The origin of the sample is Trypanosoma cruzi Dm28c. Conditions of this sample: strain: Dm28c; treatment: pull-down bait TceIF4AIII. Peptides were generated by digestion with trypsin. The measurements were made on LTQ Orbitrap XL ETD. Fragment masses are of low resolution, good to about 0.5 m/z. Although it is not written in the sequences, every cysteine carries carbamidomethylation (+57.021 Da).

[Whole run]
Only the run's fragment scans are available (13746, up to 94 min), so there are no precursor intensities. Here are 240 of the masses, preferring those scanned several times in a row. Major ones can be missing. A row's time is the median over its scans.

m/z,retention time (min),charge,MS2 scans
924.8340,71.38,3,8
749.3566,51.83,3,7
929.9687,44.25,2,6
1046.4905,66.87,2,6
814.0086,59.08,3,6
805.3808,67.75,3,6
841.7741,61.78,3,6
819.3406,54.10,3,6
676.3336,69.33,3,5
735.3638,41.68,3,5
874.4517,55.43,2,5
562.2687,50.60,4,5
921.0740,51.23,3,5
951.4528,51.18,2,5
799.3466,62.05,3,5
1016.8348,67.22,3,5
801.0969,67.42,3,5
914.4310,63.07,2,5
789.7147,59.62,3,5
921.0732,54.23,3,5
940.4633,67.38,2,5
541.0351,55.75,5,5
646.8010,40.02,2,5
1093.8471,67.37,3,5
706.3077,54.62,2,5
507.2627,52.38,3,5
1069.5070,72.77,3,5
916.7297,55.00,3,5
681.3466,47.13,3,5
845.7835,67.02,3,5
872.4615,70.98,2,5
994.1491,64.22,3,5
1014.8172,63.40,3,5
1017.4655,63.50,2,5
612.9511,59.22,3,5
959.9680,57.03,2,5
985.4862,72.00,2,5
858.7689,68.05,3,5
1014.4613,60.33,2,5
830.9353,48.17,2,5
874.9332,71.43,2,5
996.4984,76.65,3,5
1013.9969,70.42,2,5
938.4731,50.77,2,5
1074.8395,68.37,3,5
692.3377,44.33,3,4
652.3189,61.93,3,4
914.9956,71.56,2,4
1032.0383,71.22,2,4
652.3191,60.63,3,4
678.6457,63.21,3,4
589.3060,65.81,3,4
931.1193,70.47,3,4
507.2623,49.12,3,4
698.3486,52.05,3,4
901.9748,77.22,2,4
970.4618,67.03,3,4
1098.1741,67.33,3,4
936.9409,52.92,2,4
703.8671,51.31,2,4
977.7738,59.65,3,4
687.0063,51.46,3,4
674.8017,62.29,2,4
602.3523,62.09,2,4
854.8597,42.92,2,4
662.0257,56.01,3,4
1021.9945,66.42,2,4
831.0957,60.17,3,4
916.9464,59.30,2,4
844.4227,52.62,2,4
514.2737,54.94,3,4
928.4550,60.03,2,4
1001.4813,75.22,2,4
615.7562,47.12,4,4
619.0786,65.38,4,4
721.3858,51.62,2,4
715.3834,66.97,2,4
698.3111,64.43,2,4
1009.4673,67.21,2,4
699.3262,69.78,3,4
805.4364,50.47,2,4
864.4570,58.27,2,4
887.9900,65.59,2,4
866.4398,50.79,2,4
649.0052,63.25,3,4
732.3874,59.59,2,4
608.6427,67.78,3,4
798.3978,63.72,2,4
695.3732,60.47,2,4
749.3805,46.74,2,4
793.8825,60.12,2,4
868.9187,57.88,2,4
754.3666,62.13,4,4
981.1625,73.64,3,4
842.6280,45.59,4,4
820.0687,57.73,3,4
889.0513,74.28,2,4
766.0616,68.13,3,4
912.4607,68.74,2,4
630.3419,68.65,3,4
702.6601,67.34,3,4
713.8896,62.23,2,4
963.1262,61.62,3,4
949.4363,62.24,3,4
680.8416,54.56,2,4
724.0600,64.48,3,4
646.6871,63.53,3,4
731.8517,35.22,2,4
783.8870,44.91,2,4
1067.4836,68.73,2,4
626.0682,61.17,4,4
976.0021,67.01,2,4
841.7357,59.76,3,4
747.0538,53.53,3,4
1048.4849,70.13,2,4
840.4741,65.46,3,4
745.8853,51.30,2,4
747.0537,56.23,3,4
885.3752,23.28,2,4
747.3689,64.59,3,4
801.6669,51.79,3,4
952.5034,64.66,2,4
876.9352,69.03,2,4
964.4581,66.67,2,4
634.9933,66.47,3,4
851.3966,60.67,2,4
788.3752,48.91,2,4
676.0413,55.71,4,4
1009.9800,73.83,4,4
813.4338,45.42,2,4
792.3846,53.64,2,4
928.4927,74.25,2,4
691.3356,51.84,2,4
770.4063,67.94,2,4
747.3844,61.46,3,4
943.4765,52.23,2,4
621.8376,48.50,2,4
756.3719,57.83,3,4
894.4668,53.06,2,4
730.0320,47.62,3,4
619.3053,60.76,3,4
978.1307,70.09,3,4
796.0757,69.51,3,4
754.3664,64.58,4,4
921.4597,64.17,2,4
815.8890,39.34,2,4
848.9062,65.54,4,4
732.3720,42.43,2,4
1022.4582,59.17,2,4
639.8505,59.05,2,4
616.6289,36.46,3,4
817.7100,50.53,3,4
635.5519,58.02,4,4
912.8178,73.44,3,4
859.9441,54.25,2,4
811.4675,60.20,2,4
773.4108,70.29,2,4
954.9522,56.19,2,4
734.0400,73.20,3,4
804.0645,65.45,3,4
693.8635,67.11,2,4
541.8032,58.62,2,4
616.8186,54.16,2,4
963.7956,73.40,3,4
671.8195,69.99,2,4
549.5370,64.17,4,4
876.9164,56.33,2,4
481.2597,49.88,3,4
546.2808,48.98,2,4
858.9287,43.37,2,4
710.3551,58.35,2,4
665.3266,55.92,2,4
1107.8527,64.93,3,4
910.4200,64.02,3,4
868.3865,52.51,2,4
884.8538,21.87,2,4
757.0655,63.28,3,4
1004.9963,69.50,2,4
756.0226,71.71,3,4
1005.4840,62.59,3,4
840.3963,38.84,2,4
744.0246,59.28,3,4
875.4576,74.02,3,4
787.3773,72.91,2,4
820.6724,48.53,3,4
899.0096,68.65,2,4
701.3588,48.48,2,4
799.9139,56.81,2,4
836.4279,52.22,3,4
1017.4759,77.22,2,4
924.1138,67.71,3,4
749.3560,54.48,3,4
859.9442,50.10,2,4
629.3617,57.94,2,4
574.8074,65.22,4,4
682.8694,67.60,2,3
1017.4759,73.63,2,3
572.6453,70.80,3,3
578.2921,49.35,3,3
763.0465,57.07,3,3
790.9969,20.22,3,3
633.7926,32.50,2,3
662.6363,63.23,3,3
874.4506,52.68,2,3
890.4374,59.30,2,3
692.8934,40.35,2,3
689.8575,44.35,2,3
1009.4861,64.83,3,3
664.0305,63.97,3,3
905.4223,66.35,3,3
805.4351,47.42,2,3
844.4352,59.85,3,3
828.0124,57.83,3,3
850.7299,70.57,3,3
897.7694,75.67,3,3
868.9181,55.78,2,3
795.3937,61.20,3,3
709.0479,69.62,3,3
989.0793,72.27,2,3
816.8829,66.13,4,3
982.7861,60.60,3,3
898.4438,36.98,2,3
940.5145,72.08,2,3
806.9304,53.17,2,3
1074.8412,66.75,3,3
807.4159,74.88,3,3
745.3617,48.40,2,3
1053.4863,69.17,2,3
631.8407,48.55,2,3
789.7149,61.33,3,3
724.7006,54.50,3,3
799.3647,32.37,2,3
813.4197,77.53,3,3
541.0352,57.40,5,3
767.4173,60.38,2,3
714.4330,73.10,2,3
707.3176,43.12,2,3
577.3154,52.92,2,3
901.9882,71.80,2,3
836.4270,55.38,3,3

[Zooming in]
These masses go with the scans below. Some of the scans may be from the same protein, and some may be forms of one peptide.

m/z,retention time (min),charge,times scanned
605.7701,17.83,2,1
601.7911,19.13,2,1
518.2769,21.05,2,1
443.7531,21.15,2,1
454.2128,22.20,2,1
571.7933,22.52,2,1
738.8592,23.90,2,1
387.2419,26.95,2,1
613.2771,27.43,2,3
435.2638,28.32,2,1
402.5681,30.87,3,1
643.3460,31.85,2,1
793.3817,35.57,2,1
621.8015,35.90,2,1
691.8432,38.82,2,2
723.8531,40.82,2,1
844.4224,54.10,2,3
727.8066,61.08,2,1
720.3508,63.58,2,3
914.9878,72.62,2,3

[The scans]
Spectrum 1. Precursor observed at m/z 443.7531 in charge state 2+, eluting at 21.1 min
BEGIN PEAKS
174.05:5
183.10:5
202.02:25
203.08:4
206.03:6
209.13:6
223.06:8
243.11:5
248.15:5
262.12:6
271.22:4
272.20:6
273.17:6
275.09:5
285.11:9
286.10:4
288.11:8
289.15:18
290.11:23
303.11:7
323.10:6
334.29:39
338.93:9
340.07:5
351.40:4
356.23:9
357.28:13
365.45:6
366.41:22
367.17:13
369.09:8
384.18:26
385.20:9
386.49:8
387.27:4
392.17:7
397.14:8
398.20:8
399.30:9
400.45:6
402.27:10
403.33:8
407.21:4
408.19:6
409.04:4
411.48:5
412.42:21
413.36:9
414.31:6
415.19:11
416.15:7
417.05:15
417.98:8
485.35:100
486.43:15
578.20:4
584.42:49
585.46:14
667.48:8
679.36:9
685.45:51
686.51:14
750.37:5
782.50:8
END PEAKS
Peptide candidates:
* NSTVPIQK, near certain
Assignments:
174.05 a2
202.02 b2
285.11 b3-H2O
303.11 b3
334.29 y6-H2O^2
384.18 b4-H2O
402.27 b4
485.35 y4
486.43 y4 isotope
584.42 y5
585.46 y5 isotope
667.48 y6-H2O
685.45 y6
686.51 y6 isotope

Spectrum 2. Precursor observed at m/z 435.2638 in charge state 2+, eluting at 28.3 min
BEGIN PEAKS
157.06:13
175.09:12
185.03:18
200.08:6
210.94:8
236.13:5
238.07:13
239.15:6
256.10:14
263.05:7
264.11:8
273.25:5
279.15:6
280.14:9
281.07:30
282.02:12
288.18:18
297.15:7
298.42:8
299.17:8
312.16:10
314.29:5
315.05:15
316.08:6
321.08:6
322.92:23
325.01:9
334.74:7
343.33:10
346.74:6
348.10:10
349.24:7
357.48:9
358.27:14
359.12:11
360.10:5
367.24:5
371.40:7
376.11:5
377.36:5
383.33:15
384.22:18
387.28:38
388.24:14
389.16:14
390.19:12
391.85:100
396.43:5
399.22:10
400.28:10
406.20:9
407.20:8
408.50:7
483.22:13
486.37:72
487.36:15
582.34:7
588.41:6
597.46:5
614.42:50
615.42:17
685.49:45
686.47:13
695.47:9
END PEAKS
Peptide candidates:
* SPAQVVIR, near certain
Assignments:
157.06 a2 or y1-H2O
175.09 y1
185.03 b2
238.07 b3-H2O
256.10 b3
288.18 y2
343.33 y6^2
367.24 b4-NH3
384.22 b4
387.28 y3
391.85 y7^2
483.22 b5
486.37 y4
487.36 y4 isotope
582.34 b6
597.46 y5-NH3
614.42 y5
615.42 y5 isotope
685.49 y6
686.47 y6 isotope
695.47 b7

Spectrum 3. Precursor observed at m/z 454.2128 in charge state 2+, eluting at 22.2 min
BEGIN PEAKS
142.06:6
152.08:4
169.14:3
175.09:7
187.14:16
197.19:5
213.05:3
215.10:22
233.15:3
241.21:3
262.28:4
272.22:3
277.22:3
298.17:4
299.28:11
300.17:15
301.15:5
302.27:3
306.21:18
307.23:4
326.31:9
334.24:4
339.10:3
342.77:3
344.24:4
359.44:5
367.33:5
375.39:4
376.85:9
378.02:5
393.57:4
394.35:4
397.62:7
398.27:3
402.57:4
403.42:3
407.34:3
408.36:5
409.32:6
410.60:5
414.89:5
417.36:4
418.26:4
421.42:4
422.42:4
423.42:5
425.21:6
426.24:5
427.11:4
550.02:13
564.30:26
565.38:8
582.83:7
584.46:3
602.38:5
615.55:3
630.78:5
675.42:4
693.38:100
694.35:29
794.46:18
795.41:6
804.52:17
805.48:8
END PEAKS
Peptide candidates:
* LTEEEMR, near certain
Assignments:
175.09 y1
187.14 a2
197.19 b2-H2O
215.10 b2
306.21 y2
326.31 b3-H2O
344.24 b3
418.26 y3-NH3
564.30 y4
565.38 y4 isotope
602.38 b5
693.38 y5
694.35 y5 isotope
794.46 y6
795.41 y6 isotope

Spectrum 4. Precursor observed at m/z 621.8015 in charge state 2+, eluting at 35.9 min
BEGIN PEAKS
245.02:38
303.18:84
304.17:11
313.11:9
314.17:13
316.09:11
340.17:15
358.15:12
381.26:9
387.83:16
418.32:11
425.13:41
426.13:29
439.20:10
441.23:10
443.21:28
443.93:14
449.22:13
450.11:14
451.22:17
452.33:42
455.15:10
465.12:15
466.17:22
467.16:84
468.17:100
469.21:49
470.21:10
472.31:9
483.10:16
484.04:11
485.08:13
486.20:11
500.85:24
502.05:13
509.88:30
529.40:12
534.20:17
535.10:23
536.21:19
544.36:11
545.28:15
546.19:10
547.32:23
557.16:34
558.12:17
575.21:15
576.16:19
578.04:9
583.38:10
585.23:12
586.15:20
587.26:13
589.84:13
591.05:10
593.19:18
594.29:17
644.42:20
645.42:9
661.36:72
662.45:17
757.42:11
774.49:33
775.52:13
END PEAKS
Peptide candidates:
* [-17.0265]-QIDELNEDKR, near certain
Assignments:
303.18 y2
340.17 b3
418.32 y3
441.23 a4
451.22 b4-H2O
452.33 y7^2
547.32 y4
661.36 y5
662.45 y5 isotope
757.42 y6-NH3
774.49 y6
775.52 y6 isotope

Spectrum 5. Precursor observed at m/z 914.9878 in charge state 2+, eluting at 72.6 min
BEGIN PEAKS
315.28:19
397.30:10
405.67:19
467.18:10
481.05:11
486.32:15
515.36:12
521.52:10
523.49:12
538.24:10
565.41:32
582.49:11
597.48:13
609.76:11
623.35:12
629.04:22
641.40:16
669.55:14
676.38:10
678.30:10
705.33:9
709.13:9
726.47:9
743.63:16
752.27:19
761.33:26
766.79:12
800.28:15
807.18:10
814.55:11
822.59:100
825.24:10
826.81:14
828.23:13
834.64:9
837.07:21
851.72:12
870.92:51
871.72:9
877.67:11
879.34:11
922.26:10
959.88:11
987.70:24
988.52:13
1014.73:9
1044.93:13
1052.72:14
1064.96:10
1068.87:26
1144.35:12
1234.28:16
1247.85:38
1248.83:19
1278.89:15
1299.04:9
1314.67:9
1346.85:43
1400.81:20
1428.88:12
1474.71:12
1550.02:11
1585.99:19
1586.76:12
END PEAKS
Peptide candidates:
* NAPSIVFIDEIDSIAPK, near certain
Assignments:
315.28 y3
515.36 y5
565.41 b6-NH3
582.49 b6
743.63 y7
822.59 y15^2
987.70 y9
988.52 y9 isotope
1247.85 y11
1248.83 y11 isotope
1346.85 y12
1585.99 b15

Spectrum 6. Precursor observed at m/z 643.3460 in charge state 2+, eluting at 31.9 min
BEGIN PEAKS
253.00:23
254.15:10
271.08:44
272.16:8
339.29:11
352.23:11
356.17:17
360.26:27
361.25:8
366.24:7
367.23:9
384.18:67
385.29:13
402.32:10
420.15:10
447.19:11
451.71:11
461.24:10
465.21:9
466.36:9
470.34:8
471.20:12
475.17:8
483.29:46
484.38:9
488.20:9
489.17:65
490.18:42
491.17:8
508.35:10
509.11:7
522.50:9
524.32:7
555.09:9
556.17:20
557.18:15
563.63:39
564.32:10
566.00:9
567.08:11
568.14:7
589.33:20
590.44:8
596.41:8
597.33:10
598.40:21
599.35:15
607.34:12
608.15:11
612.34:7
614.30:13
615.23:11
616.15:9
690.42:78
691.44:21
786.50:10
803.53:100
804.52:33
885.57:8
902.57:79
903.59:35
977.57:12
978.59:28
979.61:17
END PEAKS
Peptide candidates:
* [+27.9949]-NQIVITNDKGR, toss-up
* [+27.9949]-NQIVLTNDKGR, long shot
Assignments for the first candidate:
271.08 b2
356.17 a3
360.26 y3
361.25 y3 isotope
366.24 b3-H2O
367.23 b3-NH3
384.18 b3
385.29 b3 isotope
402.32 y7^2
465.21 b4-H2O
475.17 y4
483.29 b4
484.38 b4 isotope
508.35 y9^2
589.33 y5
590.44 y5 isotope
596.41 b5
690.42 y6
691.44 y6 isotope
803.53 y7
804.52 y7 isotope
902.57 y8
903.59 y8 isotope

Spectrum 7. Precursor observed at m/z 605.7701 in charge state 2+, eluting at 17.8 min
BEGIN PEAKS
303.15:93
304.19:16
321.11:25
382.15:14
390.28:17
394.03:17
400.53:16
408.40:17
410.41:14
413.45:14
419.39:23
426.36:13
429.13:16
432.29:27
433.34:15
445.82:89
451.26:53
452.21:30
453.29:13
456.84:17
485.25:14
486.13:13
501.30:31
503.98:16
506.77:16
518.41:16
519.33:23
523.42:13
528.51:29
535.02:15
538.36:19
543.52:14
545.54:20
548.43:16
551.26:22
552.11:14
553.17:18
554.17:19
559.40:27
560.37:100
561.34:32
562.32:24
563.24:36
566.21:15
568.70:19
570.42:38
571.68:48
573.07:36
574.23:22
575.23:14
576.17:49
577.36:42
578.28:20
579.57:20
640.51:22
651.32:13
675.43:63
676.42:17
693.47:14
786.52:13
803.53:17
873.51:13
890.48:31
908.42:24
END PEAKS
Peptide candidates:
* [+27.9949]-YESQDKEQR, very likely
Assignments:
303.15 y2 or b2-H2O
321.11 b2
432.29 y3
445.82 y7^2
560.37 y4
561.34 y4 isotope
651.32 b5
675.43 y5
676.42 y5 isotope
803.53 y6
890.48 y7
908.42 b7

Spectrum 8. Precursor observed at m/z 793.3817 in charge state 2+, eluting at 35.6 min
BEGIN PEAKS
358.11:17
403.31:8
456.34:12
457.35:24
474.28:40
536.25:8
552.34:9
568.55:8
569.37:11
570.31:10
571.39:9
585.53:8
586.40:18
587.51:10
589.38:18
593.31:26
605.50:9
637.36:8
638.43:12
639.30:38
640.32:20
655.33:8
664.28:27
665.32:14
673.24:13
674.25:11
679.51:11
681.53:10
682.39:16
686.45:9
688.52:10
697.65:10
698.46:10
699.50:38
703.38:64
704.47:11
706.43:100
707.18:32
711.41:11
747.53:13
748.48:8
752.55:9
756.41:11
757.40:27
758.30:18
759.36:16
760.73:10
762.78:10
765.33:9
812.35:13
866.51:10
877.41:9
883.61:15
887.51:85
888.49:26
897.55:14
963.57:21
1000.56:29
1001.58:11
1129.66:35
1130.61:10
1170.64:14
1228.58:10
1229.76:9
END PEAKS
Peptide candidates:
* NDQVEIIANDQGNR, near certain
Assignments:
358.11 b3
456.34 y4-H2O
457.35 b4
474.28 y4
568.55 b5-H2O
569.37 b5-NH3
586.40 b5
589.38 y5
681.53 b6-H2O
682.39 b6-NH3
686.45 y6-NH3
699.50 b6
703.38 y6
704.47 y6 isotope
756.41 y7-H2O
757.40 y7-NH3
812.35 b7
866.51 b8-NH3
883.61 b8
887.51 y8
888.49 y8 isotope
1000.56 y9
1001.58 y9 isotope
1129.66 y10
1130.61 y10 isotope
1228.58 y11
1229.76 y11 isotope

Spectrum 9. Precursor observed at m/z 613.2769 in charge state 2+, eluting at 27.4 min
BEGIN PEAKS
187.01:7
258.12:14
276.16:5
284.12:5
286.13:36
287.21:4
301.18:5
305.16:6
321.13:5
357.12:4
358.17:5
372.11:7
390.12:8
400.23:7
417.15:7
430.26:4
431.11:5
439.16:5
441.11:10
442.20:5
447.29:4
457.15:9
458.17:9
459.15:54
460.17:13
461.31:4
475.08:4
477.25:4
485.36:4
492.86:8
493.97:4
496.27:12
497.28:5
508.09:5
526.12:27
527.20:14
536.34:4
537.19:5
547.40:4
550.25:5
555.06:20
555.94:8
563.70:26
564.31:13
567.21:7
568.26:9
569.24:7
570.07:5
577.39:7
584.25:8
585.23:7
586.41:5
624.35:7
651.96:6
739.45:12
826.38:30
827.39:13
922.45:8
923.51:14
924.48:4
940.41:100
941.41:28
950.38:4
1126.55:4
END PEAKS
Peptide candidates:
* VWNSDQGYEK, near certain
Assignments:
258.12 a2 or y2-H2O
276.16 y2
286.13 b2
400.23 b3
439.16 y3
496.27 y4
497.28 y4 isotope
563.70 y9^2
584.25 b5-H2O
624.35 y5
739.45 y6
826.38 y7
827.39 y7 isotope
940.41 y8
941.41 y8 isotope
950.38 b8
1126.55 y9

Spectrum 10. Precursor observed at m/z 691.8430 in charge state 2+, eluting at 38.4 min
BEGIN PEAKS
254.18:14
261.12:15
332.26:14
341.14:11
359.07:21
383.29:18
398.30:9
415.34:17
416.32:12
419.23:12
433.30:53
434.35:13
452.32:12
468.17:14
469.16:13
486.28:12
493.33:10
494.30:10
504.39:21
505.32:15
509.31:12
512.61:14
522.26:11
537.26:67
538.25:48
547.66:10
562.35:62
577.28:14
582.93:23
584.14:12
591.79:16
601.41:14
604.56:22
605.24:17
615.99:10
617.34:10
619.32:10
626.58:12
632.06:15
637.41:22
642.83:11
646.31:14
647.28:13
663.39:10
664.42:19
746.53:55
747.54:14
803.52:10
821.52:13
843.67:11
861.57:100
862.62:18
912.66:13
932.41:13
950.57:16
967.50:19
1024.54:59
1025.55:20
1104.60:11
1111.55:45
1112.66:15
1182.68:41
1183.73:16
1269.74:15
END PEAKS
Peptide candidates:
* LSASYDALETANK, near certain
Assignments:
254.18 b3-H2O
261.12 y2
332.26 y3
415.34 y4-H2O
433.30 y4
434.35 y4 isotope
494.30 a5
504.39 b5-H2O
522.26 b5
562.35 y5
619.32 b6-H2O
637.41 b6
746.53 y7
747.54 y7 isotope
803.52 b8-H2O
821.52 b8
861.57 y8
862.62 y8 isotope
950.57 b9
1024.54 y9
1025.55 y9 isotope
1104.60 b11-H2O
1111.55 y10
1112.66 y10 isotope
1182.68 y11
1183.73 y11 isotope
1269.74 y12

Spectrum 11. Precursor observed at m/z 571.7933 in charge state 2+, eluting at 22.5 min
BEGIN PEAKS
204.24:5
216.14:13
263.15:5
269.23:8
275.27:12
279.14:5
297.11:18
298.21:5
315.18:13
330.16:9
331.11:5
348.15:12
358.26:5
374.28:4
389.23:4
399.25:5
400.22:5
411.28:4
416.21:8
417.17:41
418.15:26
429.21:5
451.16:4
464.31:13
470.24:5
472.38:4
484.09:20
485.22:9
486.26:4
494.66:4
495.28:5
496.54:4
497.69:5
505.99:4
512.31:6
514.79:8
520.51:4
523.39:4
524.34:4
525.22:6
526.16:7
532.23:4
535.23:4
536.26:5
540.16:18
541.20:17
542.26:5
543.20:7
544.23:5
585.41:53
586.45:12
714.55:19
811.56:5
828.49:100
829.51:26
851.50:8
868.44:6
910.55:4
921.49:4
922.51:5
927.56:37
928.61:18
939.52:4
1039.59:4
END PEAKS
Peptide candidates:
* NTVNEPNVAGK, near certain
Assignments:
204.24 y2
216.14 b2
275.27 y3
297.11 b3-H2O
315.18 b3
374.28 y4
411.28 b4-H2O
429.21 b4
464.31 y9^2
514.79 y10^2
585.41 y6
586.45 y6 isotope
714.55 y7
828.49 y8
829.51 y8 isotope
851.50 b8-NH3
868.44 b8
910.55 y9-NH3
921.49 b9-H2O
922.51 b9-NH3
927.56 y9
928.61 y9 isotope
939.52 b9

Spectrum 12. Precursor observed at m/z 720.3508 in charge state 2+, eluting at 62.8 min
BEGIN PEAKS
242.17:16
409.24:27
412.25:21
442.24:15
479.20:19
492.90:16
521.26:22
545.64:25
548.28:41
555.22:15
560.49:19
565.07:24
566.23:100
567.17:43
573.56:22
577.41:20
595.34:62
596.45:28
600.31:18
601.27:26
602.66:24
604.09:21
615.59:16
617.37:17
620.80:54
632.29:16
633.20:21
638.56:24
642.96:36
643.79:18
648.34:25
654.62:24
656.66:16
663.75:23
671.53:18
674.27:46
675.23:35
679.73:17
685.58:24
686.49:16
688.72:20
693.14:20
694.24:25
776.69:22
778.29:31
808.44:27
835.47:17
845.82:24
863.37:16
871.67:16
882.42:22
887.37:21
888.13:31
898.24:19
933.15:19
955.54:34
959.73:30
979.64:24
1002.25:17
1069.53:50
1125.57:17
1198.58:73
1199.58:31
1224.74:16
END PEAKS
Peptide candidates:
* IQENFNVWDFK, near certain
Assignments:
242.17 b2
409.24 y3
595.34 y4
596.45 y4 isotope
632.29 b5
694.24 y5
808.44 y6
955.54 y7
1069.53 y8
1198.58 y9
1199.58 y9 isotope

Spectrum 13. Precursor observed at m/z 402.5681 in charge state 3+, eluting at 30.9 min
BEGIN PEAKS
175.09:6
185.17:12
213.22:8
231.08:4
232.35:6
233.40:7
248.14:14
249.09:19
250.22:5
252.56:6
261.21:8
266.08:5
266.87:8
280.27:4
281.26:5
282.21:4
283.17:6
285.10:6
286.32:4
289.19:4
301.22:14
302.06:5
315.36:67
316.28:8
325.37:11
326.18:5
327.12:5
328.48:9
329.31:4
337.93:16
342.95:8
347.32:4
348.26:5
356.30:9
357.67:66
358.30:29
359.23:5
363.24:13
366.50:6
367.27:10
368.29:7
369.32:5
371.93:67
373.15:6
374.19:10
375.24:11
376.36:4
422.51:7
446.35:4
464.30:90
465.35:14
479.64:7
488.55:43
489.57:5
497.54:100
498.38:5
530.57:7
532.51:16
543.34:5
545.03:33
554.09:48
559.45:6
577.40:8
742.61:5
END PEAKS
Peptide candidates:
* VIRYPLTTDK, near certain
Assignments:
185.17 a2 or b3^2
213.22 b2
289.19 y5^2
315.36 b5^2
337.93 y6^2
363.24 y3
371.93 b6^2
464.30 y4
465.35 y4 isotope
497.54 y8^2
532.51 b4
554.09 y9^2
577.40 y5
742.61 b6

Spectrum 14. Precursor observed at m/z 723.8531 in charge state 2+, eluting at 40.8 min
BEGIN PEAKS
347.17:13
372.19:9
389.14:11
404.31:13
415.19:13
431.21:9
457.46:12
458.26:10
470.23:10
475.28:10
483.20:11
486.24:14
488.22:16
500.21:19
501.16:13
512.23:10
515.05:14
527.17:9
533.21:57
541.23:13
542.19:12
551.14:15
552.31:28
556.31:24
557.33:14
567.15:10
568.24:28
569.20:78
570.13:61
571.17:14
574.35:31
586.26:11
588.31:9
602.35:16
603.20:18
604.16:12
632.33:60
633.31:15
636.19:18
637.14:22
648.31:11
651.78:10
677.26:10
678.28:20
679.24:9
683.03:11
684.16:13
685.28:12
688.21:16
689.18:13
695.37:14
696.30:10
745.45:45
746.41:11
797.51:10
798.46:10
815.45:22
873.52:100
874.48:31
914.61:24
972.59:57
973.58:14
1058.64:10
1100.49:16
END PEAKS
Peptide candidates: not identified

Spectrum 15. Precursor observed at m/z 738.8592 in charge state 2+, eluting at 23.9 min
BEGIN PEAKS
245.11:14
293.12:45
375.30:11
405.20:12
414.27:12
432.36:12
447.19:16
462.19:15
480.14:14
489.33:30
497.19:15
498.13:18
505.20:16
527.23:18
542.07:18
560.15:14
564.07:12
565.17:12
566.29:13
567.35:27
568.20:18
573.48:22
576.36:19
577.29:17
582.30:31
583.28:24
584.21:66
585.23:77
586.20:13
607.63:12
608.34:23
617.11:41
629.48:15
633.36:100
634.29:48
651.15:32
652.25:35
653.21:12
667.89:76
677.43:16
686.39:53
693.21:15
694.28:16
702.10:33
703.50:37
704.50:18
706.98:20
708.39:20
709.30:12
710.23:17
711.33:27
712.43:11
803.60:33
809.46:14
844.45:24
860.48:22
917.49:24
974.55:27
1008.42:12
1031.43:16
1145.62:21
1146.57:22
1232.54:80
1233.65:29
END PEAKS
Peptide candidates: no peptide assigned

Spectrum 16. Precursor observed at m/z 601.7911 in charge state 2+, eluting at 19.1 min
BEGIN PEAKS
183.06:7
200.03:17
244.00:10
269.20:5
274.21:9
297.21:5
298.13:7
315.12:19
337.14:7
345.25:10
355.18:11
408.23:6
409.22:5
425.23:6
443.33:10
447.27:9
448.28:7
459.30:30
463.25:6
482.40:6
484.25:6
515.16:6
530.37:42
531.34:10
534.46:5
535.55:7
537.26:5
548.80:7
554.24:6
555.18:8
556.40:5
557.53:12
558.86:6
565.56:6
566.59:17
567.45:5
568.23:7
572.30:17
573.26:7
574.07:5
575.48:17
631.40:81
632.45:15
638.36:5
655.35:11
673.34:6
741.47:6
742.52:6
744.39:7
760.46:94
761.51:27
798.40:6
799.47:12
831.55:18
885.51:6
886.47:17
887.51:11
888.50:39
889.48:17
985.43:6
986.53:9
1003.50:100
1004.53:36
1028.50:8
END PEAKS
Peptide candidates:
* AQDGAETANAVR, near certain
Assignments:
183.06 b2-NH3
200.03 b2
274.21 y2
297.21 b3-H2O
298.13 b3-NH3
315.12 b3
345.25 y3
355.18 b4-NH3
425.23 b5-H2O
443.33 b5
459.30 y4
530.37 y5
531.34 y5 isotope
554.24 b6-H2O
555.18 b6-NH3
557.53 y11-H2O^2
566.59 y11^2
572.30 b6
573.26 b6 isotope
631.40 y6
632.45 y6 isotope
655.35 b7-H2O
673.34 b7
744.39 b8
760.46 y7
761.51 y7 isotope
831.55 y8
888.50 y9
889.48 y9 isotope
985.43 y10-H2O
986.53 y10-NH3
1003.50 y10
1004.53 y10 isotope
1028.50 b11

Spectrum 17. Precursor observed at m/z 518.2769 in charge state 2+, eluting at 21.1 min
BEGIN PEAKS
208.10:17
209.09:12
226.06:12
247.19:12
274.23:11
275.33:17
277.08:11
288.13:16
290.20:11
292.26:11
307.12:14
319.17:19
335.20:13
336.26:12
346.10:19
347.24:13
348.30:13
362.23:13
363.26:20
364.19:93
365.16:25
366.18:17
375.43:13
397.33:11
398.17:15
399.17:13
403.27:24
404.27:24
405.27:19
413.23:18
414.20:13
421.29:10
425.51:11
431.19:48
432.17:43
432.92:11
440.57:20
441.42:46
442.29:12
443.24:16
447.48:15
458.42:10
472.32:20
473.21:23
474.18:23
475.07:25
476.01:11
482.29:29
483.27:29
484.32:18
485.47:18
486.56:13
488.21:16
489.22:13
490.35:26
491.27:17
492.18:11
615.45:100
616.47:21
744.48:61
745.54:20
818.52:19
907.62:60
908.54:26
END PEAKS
Peptide candidates:
* KYEPLTER, likely
Assignments:
274.23 b2-H2O
275.33 b2-NH3
292.26 b2
403.27 b3-H2O
404.27 b3-NH3
421.29 b3
431.19 b7^2
615.45 y5
616.47 y5 isotope
744.48 y6
745.54 y6 isotope
907.62 y7
908.54 y7 isotope

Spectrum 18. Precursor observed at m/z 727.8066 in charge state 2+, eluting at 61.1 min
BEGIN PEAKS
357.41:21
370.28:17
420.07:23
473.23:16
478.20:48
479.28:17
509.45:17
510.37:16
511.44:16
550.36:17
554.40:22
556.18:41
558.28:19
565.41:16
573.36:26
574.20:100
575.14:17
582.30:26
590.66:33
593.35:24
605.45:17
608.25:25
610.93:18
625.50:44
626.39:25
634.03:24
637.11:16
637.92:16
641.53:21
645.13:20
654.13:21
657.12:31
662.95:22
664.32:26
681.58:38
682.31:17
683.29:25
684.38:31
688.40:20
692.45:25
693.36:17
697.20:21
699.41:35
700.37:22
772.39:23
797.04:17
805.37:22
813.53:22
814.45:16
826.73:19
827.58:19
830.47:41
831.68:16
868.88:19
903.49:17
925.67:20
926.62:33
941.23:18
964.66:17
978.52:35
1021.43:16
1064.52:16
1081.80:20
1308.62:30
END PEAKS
Peptide candidates:
* IGADPDNFFSGGEE, very likely
Assignments:
478.20 y5
479.28 y5 isotope
625.50 y6
683.29 b7
772.39 y7
830.47 b8
1064.52 b10

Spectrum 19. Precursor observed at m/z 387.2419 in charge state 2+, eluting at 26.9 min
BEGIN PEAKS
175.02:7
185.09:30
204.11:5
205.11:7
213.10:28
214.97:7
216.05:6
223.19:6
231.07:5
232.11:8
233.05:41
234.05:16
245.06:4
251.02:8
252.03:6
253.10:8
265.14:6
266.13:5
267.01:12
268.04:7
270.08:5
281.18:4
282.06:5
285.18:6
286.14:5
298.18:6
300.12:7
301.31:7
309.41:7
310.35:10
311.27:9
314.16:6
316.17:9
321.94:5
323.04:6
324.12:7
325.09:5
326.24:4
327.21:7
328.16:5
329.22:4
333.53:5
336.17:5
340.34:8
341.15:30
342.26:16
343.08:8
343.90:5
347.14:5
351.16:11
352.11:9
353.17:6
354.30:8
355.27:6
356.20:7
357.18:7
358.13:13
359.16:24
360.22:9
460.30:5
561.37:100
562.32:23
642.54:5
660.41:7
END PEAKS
Peptide candidates: no reliable match

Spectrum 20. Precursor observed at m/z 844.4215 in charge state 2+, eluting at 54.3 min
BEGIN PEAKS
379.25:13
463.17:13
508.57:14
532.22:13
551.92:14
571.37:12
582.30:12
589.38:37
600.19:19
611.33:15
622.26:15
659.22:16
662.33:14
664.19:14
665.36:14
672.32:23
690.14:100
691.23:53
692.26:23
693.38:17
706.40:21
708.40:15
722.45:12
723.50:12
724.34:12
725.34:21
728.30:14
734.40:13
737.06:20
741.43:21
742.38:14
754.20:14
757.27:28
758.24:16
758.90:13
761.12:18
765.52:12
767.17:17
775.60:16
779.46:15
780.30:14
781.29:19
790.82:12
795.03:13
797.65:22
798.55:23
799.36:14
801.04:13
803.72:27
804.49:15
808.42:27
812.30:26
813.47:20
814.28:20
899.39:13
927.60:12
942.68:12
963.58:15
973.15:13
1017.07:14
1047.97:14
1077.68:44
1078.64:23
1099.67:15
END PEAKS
Peptide candidates:
* [-17.0265]-QKELENLCTPIMTK, very likely
Assignments:
379.25 y3
571.37 y5-H2O
589.38 y5
611.33 b5
690.14 y6
691.23 y6 isotope
708.40 b6-NH3
725.34 b6
963.58 y8
1077.68 y9
1078.64 y9 isotope
1099.67 b9

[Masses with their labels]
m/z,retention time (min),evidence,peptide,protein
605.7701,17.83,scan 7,[+27.9949]-YESQDKEQR,Putative heat shock protein 70 (Hsp70) (A0A2V2UPX3)
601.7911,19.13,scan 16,AQDGAETANAVR,"9,11-endoperoxide prostaglandin H2 reductase (V5BBS9)"
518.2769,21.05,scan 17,KYEPLTER (uncertain),-
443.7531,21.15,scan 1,NSTVPIQK,Putative heat shock protein 70 (Hsp70) (A0A2V2VX32)
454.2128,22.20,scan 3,LTEEEMR,"9,11-endoperoxide prostaglandin H2 reductase (V5BBS9)"
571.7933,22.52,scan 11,NTVNEPNVAGK,Putative heat shock protein 70 (Hsp70) (A0A2V2UPX3)
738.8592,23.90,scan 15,unassigned,-
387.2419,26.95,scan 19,unassigned,-
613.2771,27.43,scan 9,VWNSDQGYEK,"9,11-endoperoxide prostaglandin H2 reductase (V5BBS9)"
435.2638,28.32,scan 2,SPAQVVIR,"9,11-endoperoxide prostaglandin H2 reductase (V5BBS9)"
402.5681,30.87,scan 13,VIRYPLTTDK,Putative 60S ribosomal protein L23a (A0A2V2VER9)
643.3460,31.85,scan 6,[+27.9949]-NQIVITNDKGR (uncertain),"Putative heat shock protein 70 (Hsp70) (A0A2V2UPX3), if the peptide is right"
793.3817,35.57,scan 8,NDQVEIIANDQGNR,Putative heat shock protein 70 (Hsp70) (A0A2V2VX32)
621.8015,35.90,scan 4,[-17.0265]-QIDELNEDKR,"9,11-endoperoxide prostaglandin H2 reductase (V5BBS9)"
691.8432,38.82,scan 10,LSASYDALETANK,Putative 60S ribosomal protein L23a (A0A2V2VER9)
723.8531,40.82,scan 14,unassigned,-
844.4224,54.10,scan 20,[-17.0265]-QKELENLCTPIMTK,Putative heat shock protein 70 (Hsp70) (A0A2V2UPX3)
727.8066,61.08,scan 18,IGADPDNFFSGGEE,"9,11-endoperoxide prostaglandin H2 reductase (V5BBS9)"
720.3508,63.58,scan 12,IQENFNVWDFK,"9,11-endoperoxide prostaglandin H2 reductase (V5BBS9)"
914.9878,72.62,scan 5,NAPSIVFIDEIDSIAPK,Putative AAA ATPase (A0A2V2ULM3)

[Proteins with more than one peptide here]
- Scans 1 and 8: 2 peptides of Putative heat shock protein 70 (Hsp70) (C4B63_8g61, A0A2V2VX32). These scans cover residues 21-34 and 416-423 of its 645 residues.
- Scans 2, 3, 4, 9, 12, 16 and 18: 7 peptides of 9,11-endoperoxide prostaglandin H2 reductase (TCDM_00490, V5BBS9). These scans cover residues 26-37, 79-88, 215-222 and 241-282 of its 282 residues.
- Scans 7, 11 and 20: 3 peptides of Putative heat shock protein 70 (Hsp70) (C4B63_133g58, A0A2V2UPX3). These scans cover residues 528-536, 554-564 and 599-612 of its 686 residues. Scan 6 may belong here too.
- Scans 10 and 13: 2 peptides of Putative 60S ribosomal protein L23a (C4B63_30g190, A0A2V2VER9). These scans cover residues 120-129 and 184-196 of its 200 residues.